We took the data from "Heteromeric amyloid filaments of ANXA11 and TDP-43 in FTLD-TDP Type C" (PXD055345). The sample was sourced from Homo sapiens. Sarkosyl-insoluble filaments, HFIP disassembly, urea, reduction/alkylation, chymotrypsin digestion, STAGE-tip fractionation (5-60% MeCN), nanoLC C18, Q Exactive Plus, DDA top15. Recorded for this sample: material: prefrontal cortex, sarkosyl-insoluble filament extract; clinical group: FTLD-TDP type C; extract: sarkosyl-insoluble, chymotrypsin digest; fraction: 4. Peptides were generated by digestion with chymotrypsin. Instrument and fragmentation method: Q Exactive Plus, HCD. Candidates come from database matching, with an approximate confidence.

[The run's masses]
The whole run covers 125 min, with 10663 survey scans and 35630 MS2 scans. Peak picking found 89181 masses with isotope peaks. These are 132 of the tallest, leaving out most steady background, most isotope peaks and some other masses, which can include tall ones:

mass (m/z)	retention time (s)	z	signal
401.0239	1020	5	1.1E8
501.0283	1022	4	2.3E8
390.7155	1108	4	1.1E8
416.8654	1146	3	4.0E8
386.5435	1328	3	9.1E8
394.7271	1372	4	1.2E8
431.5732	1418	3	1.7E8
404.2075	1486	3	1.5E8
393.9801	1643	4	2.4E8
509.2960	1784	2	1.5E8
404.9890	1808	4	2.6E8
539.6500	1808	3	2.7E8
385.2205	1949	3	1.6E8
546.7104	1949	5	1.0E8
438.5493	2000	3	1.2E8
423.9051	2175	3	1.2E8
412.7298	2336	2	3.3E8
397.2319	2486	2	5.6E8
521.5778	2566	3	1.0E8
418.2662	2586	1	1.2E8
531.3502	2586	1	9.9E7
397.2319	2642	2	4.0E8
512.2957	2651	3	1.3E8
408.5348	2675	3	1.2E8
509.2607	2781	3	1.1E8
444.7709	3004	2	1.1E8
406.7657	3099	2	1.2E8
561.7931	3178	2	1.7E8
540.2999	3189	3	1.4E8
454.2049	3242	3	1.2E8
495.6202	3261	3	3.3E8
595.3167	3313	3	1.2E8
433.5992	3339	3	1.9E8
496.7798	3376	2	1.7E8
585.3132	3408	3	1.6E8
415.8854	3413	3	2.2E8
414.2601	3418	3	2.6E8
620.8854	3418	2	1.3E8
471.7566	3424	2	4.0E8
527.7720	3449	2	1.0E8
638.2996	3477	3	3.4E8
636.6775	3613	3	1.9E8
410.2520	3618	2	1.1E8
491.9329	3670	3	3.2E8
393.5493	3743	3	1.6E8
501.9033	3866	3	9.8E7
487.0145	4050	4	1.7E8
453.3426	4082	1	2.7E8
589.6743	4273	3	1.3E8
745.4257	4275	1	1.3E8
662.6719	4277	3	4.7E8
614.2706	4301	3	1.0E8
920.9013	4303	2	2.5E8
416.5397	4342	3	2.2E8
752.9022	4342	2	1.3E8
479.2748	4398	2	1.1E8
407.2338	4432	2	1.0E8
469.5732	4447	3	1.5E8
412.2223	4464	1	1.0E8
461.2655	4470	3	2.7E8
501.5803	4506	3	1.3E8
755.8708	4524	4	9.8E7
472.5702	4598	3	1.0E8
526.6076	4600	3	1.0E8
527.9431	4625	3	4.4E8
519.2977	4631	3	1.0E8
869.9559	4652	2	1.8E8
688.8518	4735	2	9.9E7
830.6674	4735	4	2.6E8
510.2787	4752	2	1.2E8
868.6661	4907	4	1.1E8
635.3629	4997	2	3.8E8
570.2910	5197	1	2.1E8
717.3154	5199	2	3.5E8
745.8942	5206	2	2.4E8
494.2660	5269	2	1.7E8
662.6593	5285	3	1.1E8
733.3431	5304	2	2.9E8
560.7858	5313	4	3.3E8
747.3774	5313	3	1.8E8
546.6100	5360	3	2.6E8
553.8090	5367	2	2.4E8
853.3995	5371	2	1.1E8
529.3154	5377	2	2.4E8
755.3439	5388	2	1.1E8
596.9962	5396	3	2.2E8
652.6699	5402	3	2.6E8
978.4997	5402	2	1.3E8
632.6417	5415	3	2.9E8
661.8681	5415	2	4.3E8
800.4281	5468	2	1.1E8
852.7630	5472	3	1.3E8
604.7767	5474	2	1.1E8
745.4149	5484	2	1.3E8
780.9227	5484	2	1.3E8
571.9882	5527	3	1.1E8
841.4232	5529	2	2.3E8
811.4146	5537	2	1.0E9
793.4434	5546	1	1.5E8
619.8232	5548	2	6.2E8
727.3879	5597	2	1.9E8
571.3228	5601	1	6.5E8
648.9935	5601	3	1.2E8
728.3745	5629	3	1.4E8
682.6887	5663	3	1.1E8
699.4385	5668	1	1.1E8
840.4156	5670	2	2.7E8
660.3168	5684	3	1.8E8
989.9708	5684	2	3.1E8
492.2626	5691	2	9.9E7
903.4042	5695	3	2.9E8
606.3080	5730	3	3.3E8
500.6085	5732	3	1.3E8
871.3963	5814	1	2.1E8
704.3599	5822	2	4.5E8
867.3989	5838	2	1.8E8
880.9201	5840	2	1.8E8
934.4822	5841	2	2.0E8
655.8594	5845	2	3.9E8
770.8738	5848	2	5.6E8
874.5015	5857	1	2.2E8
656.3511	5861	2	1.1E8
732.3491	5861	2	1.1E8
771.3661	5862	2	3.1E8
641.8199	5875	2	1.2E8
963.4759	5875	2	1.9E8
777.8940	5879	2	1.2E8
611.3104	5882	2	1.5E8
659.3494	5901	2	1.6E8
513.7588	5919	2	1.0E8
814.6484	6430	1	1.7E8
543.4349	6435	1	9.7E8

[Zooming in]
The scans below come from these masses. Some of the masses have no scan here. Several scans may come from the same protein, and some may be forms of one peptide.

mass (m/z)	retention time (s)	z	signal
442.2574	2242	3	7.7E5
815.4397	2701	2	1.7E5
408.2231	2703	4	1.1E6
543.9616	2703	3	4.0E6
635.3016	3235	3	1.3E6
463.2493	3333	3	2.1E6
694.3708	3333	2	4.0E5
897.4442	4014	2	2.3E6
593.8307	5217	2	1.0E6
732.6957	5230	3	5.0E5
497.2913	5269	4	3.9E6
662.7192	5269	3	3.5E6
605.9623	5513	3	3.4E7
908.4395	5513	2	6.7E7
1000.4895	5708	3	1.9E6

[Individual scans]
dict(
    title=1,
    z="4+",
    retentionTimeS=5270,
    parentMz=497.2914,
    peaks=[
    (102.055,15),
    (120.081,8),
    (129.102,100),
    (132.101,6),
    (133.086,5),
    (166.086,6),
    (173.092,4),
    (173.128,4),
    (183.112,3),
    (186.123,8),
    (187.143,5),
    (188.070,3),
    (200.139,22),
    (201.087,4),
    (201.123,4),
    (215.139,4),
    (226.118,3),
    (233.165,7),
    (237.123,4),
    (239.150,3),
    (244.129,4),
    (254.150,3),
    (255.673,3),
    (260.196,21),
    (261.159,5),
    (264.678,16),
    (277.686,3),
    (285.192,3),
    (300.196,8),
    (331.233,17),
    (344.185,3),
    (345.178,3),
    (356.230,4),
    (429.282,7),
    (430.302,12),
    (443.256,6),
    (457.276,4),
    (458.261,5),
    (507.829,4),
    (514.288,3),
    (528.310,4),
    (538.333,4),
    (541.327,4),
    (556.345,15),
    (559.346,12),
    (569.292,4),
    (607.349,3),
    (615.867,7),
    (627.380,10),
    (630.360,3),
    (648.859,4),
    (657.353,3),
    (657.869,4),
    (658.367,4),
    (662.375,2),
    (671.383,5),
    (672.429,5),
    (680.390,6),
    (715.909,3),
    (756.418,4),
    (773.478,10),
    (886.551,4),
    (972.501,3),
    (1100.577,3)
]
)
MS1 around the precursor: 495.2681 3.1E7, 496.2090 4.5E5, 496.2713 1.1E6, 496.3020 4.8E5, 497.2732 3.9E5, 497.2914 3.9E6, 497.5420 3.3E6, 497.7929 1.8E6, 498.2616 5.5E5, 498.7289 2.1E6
First choice: VGKASLAETDKITLEVAKL [99%]
Source protein: V-type proton ATPase catalytic subunit A (ATP6V1A, P38606)
Marked peaks: E immonium = 102.055, a2 = 129.102, y1 = 132.101, int. AE-CO = 173.092, int. SL-CO = 173.128, int. SL-H2O = 183.112, int. GK = 186.123, int. IT-CO = 187.143, int. KA = 200.139, int. AE = 201.087, int. SL = 201.123, int. IT = 215.139, int. DK = 244.129, y2 = 260.196, b3 = 285.192, y3 = 331.233, int. TDK = 345.178, b4 = 356.230, y4 = 430.302, b5 = 443.256, int. TDKI = 458.261, y9++ = 507.829, b6-H2O = 538.333, y5-H2O = 541.327, b6 = 556.345, y5 = 559.346, b12++ = 607.349, y11++ = 615.867, b7 = 627.380, b13-H2O++ = 648.859, b13++ = 657.869, b13++ isotope = 658.367, y12-H2O++ = 671.383, y6 = 672.429, y12++ = 680.390, y13++ = 715.909, b8 = 756.418, y7 = 773.478, y8 = 886.551, b10 = 972.501, b11 = 1100.577

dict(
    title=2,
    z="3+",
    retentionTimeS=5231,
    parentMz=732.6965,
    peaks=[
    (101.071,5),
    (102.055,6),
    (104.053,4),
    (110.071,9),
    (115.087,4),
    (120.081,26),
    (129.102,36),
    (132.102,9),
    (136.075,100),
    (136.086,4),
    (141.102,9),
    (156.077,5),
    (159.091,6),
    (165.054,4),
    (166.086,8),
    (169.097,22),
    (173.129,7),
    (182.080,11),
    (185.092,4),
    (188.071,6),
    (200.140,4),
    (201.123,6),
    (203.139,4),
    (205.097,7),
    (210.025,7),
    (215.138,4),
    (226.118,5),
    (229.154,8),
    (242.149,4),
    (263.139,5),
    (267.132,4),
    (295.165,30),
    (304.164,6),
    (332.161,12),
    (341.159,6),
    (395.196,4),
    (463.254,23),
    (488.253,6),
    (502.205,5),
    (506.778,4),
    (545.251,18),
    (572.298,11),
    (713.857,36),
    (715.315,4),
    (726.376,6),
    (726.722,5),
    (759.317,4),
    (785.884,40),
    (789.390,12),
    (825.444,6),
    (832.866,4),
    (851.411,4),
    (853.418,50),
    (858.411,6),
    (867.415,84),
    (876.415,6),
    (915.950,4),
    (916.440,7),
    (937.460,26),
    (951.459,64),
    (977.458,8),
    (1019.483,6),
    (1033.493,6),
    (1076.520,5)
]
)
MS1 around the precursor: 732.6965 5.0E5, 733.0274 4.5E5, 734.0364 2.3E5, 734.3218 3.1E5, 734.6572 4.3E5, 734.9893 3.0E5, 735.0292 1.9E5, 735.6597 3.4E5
First choice: REISGRLAEMPADSGYPAYL [90%]
Source protein: V-type proton ATPase catalytic subunit A (ATP6V1A, P38606)
Marked peaks: E immonium = 102.055, M immonium = 104.053, y1 = 132.102, Y immonium = 136.075, int. PA-CO = 141.102, int. PA = 169.097, int. IS-CO = 173.129, int. IS = 201.123, b5-H2O++ = 263.139, y2 = 295.165, int. YPA = 332.161, y4 = 463.254, b9++ = 506.778, b10++ = 572.298, b13++ = 713.857, b15++ = 785.884, b16-H2O++ = 858.411, b16++ = 867.415, b17++ = 915.950, b18++ = 951.459

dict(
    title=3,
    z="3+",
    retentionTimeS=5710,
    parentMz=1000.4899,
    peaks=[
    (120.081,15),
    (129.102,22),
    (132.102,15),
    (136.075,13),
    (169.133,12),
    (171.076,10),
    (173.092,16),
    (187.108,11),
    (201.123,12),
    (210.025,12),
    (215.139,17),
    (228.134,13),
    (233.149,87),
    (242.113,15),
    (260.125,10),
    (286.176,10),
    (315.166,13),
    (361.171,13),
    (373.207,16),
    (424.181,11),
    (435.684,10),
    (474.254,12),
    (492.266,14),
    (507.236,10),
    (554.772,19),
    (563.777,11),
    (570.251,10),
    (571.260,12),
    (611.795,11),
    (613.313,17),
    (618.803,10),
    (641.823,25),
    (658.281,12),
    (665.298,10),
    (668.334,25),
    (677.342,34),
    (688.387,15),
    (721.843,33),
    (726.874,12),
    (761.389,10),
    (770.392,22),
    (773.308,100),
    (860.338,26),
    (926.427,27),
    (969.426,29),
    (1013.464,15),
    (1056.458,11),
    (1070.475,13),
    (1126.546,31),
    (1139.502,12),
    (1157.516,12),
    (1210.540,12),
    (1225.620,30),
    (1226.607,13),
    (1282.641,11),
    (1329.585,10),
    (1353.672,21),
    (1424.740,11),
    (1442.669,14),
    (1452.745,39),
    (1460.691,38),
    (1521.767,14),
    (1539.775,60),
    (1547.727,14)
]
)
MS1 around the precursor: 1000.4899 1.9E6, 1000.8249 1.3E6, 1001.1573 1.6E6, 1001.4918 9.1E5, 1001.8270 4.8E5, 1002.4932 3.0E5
First choice: GNPEREGSVSIVGAVSPPGGDFSDPVTSATL [90%]
Source protein: V-type proton ATPase catalytic subunit A (ATP6V1A, P38606)
Marked peaks: F immonium = 120.081, y1 = 132.102, int. AT = 173.092, int. SV = 187.108, int. SI = 201.123, y2-H2O = 215.139, int. VGA = 228.134, y2 = 233.149, int. TSA-H2O = 242.113, int. TSA = 260.125, y3-H2O = 286.176, int. GAVS = 315.166, int. TSAT = 361.171, y4-H2O = 373.207, int. PPGGD = 424.181, y5-H2O = 474.254, y5 = 492.266, b10++ = 507.236, b11-H2O++ = 554.772, b11++ = 563.777, b12++ = 613.313, b13++ = 641.823, b6-H2O = 665.298, b14-H2O++ = 668.334, b14++ = 677.342, y7 = 688.387, b15++ = 726.874, b16-H2O++ = 761.389, b16++ = 770.392, b9 = 926.427, b10 = 1013.464, b11 = 1126.546, b12 = 1225.620, b13 = 1282.641, b14 = 1353.672, a15 = 1424.740, y15-H2O = 1442.669, b15 = 1452.745, y15 = 1460.691, b16-H2O = 1521.767, b16 = 1539.775, y16 = 1547.727

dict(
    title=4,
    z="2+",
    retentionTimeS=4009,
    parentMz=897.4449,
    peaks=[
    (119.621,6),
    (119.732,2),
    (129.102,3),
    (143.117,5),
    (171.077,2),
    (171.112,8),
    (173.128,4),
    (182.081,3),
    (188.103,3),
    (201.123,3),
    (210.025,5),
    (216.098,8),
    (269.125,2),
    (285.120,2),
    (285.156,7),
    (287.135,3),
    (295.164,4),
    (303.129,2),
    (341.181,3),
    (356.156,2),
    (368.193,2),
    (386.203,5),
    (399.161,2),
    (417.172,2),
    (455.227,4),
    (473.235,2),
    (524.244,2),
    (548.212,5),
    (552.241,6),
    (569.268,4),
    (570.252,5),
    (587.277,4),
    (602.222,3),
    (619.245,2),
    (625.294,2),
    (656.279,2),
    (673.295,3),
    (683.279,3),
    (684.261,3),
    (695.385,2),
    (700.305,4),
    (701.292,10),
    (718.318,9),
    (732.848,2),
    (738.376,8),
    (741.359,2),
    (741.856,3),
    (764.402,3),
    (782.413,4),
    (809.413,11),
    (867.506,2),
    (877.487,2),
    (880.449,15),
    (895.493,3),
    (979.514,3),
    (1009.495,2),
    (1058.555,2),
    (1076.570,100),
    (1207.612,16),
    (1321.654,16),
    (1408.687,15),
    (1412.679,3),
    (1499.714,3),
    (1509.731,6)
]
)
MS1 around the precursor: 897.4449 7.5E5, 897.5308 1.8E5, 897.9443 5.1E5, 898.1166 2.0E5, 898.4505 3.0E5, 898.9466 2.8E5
First choice: VANTSNMPVAAREASIY [99%]
Source protein: V-type proton ATPase catalytic subunit A (ATP6V1A, P38606)
Marked peaks: a2 = 143.117, b2 = 171.112, int. SI-CO = 173.128, y1 = 182.081, int. NT-CO = 188.103, int. SI = 201.123, int. NT = 216.098, int. ANT-H2O = 269.125, int. NTS-H2O = 285.120, b3 = 285.156, int. ANT = 287.135, y2 = 295.164, int. NTS = 303.129, b4-H2O = 368.193, b4 = 386.203, int. NTSN = 417.172, b5-H2O = 455.227, b5 = 473.235, b6-H2O = 569.268, b6-NH3 = 570.252, b6 = 587.277, b7-H2O = 700.305, b7-NH3 = 701.292, b7 = 718.318, y6 = 738.376, b15-H2O++ = 741.359, b15-NH3++ = 741.856, y7 = 809.413, y8 = 880.449, y9 = 979.514, y10-H2O = 1058.555, y10 = 1076.570, y11 = 1207.612, y12 = 1321.654, y13 = 1408.687, b14 = 1412.679, b15 = 1499.714, y14 = 1509.731

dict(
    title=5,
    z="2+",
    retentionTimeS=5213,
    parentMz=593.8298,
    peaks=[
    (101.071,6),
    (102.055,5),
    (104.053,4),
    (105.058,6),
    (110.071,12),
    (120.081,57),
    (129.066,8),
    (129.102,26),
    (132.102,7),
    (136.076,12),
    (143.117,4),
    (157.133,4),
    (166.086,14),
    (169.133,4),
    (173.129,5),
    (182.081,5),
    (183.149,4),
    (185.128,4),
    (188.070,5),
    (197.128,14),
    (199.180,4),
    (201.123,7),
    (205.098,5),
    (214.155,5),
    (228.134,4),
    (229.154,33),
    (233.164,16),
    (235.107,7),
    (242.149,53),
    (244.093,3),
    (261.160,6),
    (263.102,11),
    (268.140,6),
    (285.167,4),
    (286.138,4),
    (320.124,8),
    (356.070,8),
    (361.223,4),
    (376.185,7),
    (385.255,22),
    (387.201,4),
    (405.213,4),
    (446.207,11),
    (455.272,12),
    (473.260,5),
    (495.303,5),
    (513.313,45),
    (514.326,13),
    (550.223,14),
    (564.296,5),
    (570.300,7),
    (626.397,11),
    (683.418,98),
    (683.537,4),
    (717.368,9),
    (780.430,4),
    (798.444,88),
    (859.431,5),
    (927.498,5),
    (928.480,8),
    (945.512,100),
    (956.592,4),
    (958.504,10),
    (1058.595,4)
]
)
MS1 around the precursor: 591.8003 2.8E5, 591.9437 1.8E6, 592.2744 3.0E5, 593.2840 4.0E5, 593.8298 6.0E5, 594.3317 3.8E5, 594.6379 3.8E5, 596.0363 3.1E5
First choice: GAIFDGIQRPL [99%]
Source protein: V-type proton ATPase catalytic subunit A (ATP6V1A, P38606)
Marked peaks: a2 = 101.071, F immonium = 120.081, b2 = 129.066, y1 = 132.102, int. AI-CO = 157.133, int. AI = 185.128, a3 = 214.155, y2 = 229.154, int. IF-CO = 233.164, int. FD-CO = 235.107, b3 = 242.149, int. IF = 261.160, int. FD = 263.102, int. QR = 285.167, int. DGI = 286.138, int. FDG = 320.124, int. IFD = 376.185, y3 = 385.255, int. GIQR = 455.272, y8++ = 473.260, y4-H2O = 495.303, y4 = 513.313, y5 = 626.397, y6 = 683.418, y7-H2O = 780.430, y7 = 798.444, y8-H2O = 927.498, y8-NH3 = 928.480, y8 = 945.512, b9 = 958.504, y9 = 1058.595

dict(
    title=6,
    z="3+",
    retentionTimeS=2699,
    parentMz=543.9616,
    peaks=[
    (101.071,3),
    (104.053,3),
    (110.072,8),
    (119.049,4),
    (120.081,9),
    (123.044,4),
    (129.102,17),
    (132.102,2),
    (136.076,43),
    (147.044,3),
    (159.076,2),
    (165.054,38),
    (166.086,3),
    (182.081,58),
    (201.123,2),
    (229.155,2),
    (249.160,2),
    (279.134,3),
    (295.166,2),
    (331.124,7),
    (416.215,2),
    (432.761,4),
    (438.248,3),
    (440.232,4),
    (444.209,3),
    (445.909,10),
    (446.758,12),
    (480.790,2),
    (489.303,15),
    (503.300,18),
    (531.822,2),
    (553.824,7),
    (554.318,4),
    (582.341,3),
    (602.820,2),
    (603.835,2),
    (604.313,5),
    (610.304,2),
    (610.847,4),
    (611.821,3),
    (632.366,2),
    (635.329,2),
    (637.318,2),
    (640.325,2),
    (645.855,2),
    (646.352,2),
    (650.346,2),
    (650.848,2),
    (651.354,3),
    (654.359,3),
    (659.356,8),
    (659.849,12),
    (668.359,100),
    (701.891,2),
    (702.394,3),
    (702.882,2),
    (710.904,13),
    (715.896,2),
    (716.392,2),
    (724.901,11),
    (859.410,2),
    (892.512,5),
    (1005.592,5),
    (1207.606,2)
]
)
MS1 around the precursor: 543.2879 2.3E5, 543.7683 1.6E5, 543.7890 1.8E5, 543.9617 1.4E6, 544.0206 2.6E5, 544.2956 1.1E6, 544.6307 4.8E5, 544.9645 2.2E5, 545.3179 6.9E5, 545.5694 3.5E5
First choice: KNLRVGSHITGGDIY [99%]
Source protein: V-type proton ATPase catalytic subunit A (ATP6V1A, P38606)
Marked peaks: H immonium = 110.072, Y immonium = 136.076, int. TG = 159.076, y1 = 182.081, y2 = 295.166, int. TGGD = 331.124, b8-NH3++ = 438.248, b8++ = 446.758, b9++ = 503.300, b10++ = 553.824, b11++ = 582.341, b12++ = 610.847, b13-H2O++ = 659.356, b13-NH3++ = 659.849, b13++ = 668.359, b14-H2O++ = 715.896, b14-NH3++ = 716.392, b14++ = 724.901, b8 = 892.512, b9 = 1005.592

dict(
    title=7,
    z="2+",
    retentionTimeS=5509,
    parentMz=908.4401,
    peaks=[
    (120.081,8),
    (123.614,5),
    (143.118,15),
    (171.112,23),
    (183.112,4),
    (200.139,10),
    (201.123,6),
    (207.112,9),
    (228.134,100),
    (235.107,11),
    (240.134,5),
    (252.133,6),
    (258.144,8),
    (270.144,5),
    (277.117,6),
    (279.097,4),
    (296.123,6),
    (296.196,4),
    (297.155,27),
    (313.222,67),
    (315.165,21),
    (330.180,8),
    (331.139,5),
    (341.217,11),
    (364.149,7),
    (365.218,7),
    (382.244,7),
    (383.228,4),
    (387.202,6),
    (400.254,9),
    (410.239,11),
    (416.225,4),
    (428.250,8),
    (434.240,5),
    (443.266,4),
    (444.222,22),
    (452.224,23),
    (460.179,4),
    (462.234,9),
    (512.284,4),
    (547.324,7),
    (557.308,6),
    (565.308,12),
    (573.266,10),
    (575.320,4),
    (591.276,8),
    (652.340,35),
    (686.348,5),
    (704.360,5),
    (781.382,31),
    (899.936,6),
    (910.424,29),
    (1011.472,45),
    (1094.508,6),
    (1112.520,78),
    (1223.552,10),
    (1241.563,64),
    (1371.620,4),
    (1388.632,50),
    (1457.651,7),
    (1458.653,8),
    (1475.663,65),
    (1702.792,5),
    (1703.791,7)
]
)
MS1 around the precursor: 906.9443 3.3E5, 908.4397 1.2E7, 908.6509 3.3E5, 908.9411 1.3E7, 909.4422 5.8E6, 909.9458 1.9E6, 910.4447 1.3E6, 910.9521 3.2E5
First choice: IGGLSFETTEESLRNY [99%]
Source protein: Heterogeneous nuclear ribonucleoproteins A2/B1 (HNRNPA2B1, P22626)
Marked peaks: F immonium = 120.081, a2 = 143.118, b2 = 171.112, int. LS-H2O = 183.112, a3 = 200.139, int. LS = 201.123, int. SF-CO = 207.112, b3 = 228.134, int. SF = 235.107, int. GLS-H2O = 240.134, int. GLS = 258.144, int. FE = 277.117, y2-NH3 = 279.097, y2 = 296.123, a4 = 313.222, int. GGLS = 315.165, b4 = 341.217, int. SFE = 364.149, a5 = 400.254, b5-H2O = 410.239, b5 = 428.250, y3 = 452.224, a6 = 547.324, b6-H2O = 557.308, y4 = 565.308, b6 = 575.320, y5 = 652.340, b7-H2O = 686.348, b7 = 704.360, y6 = 781.382, y7 = 910.424, y8 = 1011.472, y9-H2O = 1094.508, y9 = 1112.520, y10-H2O = 1223.552, y10 = 1241.563, y11 = 1388.632, y12-H2O = 1457.651, y12-H2O isotope = 1458.653, y12 = 1475.663, y15 = 1702.792, y15 isotope = 1703.791

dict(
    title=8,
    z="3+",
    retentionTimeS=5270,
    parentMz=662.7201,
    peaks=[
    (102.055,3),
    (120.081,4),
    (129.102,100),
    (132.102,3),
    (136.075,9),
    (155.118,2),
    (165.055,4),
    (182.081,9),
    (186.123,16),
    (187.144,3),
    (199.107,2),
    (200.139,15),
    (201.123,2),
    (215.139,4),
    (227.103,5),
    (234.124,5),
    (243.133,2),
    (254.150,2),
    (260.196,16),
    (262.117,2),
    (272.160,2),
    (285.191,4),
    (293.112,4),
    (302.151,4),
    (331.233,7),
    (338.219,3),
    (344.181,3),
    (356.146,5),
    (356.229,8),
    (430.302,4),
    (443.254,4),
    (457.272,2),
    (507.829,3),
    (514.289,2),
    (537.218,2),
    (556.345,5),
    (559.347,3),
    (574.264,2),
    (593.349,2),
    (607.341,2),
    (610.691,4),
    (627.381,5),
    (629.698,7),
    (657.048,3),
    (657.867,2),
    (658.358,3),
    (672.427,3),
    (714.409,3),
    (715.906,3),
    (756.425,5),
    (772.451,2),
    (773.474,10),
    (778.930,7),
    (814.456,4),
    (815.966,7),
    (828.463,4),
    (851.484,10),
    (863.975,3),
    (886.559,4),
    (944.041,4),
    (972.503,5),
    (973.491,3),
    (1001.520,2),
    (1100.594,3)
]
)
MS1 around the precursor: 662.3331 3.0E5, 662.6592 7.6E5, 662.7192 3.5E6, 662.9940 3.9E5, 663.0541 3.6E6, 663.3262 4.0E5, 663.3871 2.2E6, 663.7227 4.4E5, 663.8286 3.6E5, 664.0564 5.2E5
The same neutral mass as scan 1, in a different charge state and at about the same time. The peaks in common include scan 1's y3, y4, y5, y6, y7, y8, y9++ and y13++.
First choice: VGKASLAETDKITLEVAKL [99%]
Source protein: V-type proton ATPase catalytic subunit A (ATP6V1A, P38606)
Marked peaks: E immonium = 102.055, a2 = 129.102, y1 = 132.102, int. GK = 186.123, int. IT-CO = 187.144, int. KA = 200.139, int. SL = 201.123, int. IT = 215.139, int. LE = 243.133, int. ASL-H2O = 254.150, y2 = 260.196, int. ASL = 272.160, b3 = 285.191, y3 = 331.233, b4-H2O = 338.219, int. TLE = 344.181, b4 = 356.229, y4 = 430.302, y9++ = 507.829, b6 = 556.345, y5 = 559.347, b12++ = 607.341, y17+++ = 610.691, b7 = 627.381, y18+++ = 629.698, precursor-NH3+++ = 657.048, b13++ = 657.867, y6 = 672.427, b14++ = 714.409, y13++ = 715.906, b8 = 756.425, y14++ = 772.451, y7 = 773.474, b15++ = 778.930, y15++ = 815.966, b16++ = 828.463, y16++ = 851.484, b17++ = 863.975, y8 = 886.559, y18++ = 944.041, b10 = 972.503, b11 = 1100.594

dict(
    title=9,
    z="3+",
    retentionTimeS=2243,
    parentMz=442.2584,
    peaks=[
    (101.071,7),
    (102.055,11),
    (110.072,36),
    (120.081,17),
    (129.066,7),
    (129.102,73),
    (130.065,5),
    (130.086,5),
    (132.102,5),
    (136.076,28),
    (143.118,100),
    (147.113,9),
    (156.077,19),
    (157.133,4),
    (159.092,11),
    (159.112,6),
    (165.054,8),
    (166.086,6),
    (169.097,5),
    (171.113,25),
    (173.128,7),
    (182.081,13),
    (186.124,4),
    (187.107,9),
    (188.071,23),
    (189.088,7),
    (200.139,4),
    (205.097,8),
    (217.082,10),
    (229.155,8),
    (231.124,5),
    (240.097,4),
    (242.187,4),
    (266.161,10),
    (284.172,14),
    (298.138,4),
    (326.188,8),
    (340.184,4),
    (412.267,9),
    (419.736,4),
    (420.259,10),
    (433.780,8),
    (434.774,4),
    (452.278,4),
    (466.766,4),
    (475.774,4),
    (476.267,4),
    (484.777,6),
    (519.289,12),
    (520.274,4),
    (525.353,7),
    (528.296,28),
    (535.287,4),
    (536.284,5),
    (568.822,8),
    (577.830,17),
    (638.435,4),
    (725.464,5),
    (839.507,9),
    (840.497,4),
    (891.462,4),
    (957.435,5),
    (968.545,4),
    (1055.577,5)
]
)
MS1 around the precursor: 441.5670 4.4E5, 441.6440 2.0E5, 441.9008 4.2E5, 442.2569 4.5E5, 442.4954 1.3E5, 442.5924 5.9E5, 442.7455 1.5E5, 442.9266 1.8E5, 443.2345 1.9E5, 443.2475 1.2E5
First choice: GIVSENSLIKHK [99%]
Source protein: V-type proton ATPase catalytic subunit A (ATP6V1A, P38606)
Marked peaks: E immonium = 102.055, H immonium = 110.072, y1-H2O = 129.102, y1-NH3 = 130.086, a2 = 143.118, y1 = 147.113, int. VS-CO = 159.112, int. VS-H2O = 169.097, b2 = 171.113, int. VS = 187.107, int. SE-CO = 189.088, int. SE = 217.082, a3 = 242.187, y2-H2O = 266.161, y2 = 284.172, y3 = 412.267, y7++ = 420.259, y8-H2O++ = 475.774, y8-NH3++ = 476.267, y8++ = 484.777, y9-H2O++ = 519.289, y4 = 525.353, y9++ = 528.296, y10-H2O++ = 568.822, y10++ = 577.830, y5 = 638.435, y6 = 725.464, y7 = 839.507, y8 = 968.545, y9 = 1055.577

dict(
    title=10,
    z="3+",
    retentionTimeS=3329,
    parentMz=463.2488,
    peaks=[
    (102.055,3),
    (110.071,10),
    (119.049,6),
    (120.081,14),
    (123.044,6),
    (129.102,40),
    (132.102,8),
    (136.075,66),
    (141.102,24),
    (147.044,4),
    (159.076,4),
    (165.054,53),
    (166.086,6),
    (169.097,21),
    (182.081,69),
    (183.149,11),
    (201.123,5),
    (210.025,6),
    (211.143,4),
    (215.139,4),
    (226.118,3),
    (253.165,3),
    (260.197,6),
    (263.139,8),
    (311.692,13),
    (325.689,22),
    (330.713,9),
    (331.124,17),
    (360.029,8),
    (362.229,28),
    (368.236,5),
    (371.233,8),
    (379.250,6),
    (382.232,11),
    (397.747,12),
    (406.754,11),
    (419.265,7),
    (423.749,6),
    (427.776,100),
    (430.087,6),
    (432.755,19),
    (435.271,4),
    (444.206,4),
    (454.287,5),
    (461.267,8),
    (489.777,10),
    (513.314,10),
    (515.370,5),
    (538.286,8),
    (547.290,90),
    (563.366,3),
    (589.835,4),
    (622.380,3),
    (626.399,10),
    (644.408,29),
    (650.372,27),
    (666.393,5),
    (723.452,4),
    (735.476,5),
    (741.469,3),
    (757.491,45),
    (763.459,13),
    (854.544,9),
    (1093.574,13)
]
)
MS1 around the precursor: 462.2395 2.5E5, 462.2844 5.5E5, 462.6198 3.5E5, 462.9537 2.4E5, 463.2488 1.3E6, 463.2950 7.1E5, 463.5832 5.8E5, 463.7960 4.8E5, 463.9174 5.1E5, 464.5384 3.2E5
Compared with scan 6, the neutral mass is about 242.14 Da lighter. The peaks in common include that scan's y1. Moved by the same mass, divided by the ion's charge: scan 6's b8 to 650.372 (b6 here), b8++ to 325.689 (b6++ here), b9 to 763.459 (b7 here), b9++ to 382.232 (b7++ here), b10++ to 432.755 (b8++ here).
First choice: LRVGSHITGGDIY [99%]
Source protein: V-type proton ATPase catalytic subunit A (ATP6V1A, P38606)
Marked peaks: H immonium = 110.071, Y immonium = 136.075, y1 = 182.081, b2-NH3 = 253.165, b6++ = 325.689, int. TGGD = 331.124, b7++ = 382.232, b8-H2O++ = 423.749, b8++ = 432.755, b9++ = 461.267, b10++ = 489.777, b5 = 513.314, b11-H2O++ = 538.286, b11++ = 547.290, a6 = 622.380, b6 = 650.372, b7 = 763.459, b11 = 1093.574

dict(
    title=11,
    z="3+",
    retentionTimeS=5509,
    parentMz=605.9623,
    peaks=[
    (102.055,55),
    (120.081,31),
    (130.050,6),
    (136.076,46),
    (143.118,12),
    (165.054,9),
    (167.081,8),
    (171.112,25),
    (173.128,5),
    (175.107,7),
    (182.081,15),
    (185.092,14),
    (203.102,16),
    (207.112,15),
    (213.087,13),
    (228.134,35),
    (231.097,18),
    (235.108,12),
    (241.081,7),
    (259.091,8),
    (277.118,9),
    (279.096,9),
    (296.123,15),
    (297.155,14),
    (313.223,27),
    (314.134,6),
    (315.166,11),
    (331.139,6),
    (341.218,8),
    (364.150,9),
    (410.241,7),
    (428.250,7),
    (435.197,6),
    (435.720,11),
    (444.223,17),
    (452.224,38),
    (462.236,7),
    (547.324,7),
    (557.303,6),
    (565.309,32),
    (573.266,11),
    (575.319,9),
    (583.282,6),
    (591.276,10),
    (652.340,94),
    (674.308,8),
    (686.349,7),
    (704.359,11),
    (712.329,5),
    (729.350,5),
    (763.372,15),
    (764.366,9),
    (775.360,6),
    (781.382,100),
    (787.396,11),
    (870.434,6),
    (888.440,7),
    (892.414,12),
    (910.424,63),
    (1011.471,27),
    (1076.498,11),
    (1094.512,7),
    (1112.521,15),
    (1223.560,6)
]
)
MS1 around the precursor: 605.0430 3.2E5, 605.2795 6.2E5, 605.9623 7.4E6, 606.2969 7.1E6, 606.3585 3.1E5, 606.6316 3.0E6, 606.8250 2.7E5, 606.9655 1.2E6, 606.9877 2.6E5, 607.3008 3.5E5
Same neutral mass as scan 7, at another charge and at about the same time. Shared peaks include that scan's y2, y3, y4, y5, y6, y7, y8 and y9.
First choice: IGGLSFETTEESLRNY [99%]
Source protein: Heterogeneous nuclear ribonucleoproteins A2/B1 (HNRNPA2B1, P22626)
Marked peaks: E immonium = 102.055, F immonium = 120.081, Y immonium = 136.076, a2 = 143.118, b2 = 171.112, int. TT-CO = 175.107, y1 = 182.081, int. TT-H2O = 185.092, int. TT = 203.102, int. SF-CO = 207.112, int. ET-H2O = 213.087, b3 = 228.134, int. ET = 231.097, int. SF = 235.108, int. EE-H2O = 241.081, int. EE = 259.091, int. FE = 277.118, y2-NH3 = 279.096, y2 = 296.123, a4 = 313.223, int. GGLS = 315.166, b4 = 341.218, int. SFE = 364.150, b5-H2O = 410.241, b5 = 428.250, y3-NH3 = 435.197, y3 = 452.224, a6 = 547.324, b6-H2O = 557.303, y4 = 565.309, b6 = 575.319, y5 = 652.340, b7-H2O = 686.349, b7 = 704.359, y6-H2O = 763.372, y6 = 781.382, b8-H2O = 787.396, b9-H2O = 888.440, y7-H2O = 892.414, y7 = 910.424, y8 = 1011.471, y9-H2O = 1094.512, y9 = 1112.521, y10-H2O = 1223.560

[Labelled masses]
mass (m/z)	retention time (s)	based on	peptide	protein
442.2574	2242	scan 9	GIVSENSLIKHK	ATP6V1A
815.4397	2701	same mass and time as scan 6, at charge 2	KNLRVGSHITGGDIY	ATP6V1A
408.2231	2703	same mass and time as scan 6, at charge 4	KNLRVGSHITGGDIY	ATP6V1A
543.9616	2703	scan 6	KNLRVGSHITGGDIY	ATP6V1A
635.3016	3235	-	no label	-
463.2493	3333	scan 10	LRVGSHITGGDIY	ATP6V1A
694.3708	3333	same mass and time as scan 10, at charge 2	LRVGSHITGGDIY	ATP6V1A
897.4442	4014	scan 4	VANTSNMPVAAREASIY	ATP6V1A
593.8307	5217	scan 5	GAIFDGIQRPL	ATP6V1A
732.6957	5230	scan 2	REISGRLAEMPADSGYPAYL	ATP6V1A
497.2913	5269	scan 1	VGKASLAETDKITLEVAKL	ATP6V1A
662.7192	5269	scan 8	VGKASLAETDKITLEVAKL	ATP6V1A
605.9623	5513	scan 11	IGGLSFETTEESLRNY	HNRNPA2B1
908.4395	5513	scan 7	IGGLSFETTEESLRNY	HNRNPA2B1
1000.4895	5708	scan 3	GNPEREGSVSIVGAVSPPGGDFSDPVTSATL	ATP6V1A

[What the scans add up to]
- Scans 1, 2, 3, 4, 5, 6, 8, 9 and 10: 8 peptides of V-type proton ATPase catalytic subunit A (ATP6V1A, P38606). These scans cover residues 96-106, 139-165, 312-328, 359-378, 396-426 and 496-514 of its 617 residues.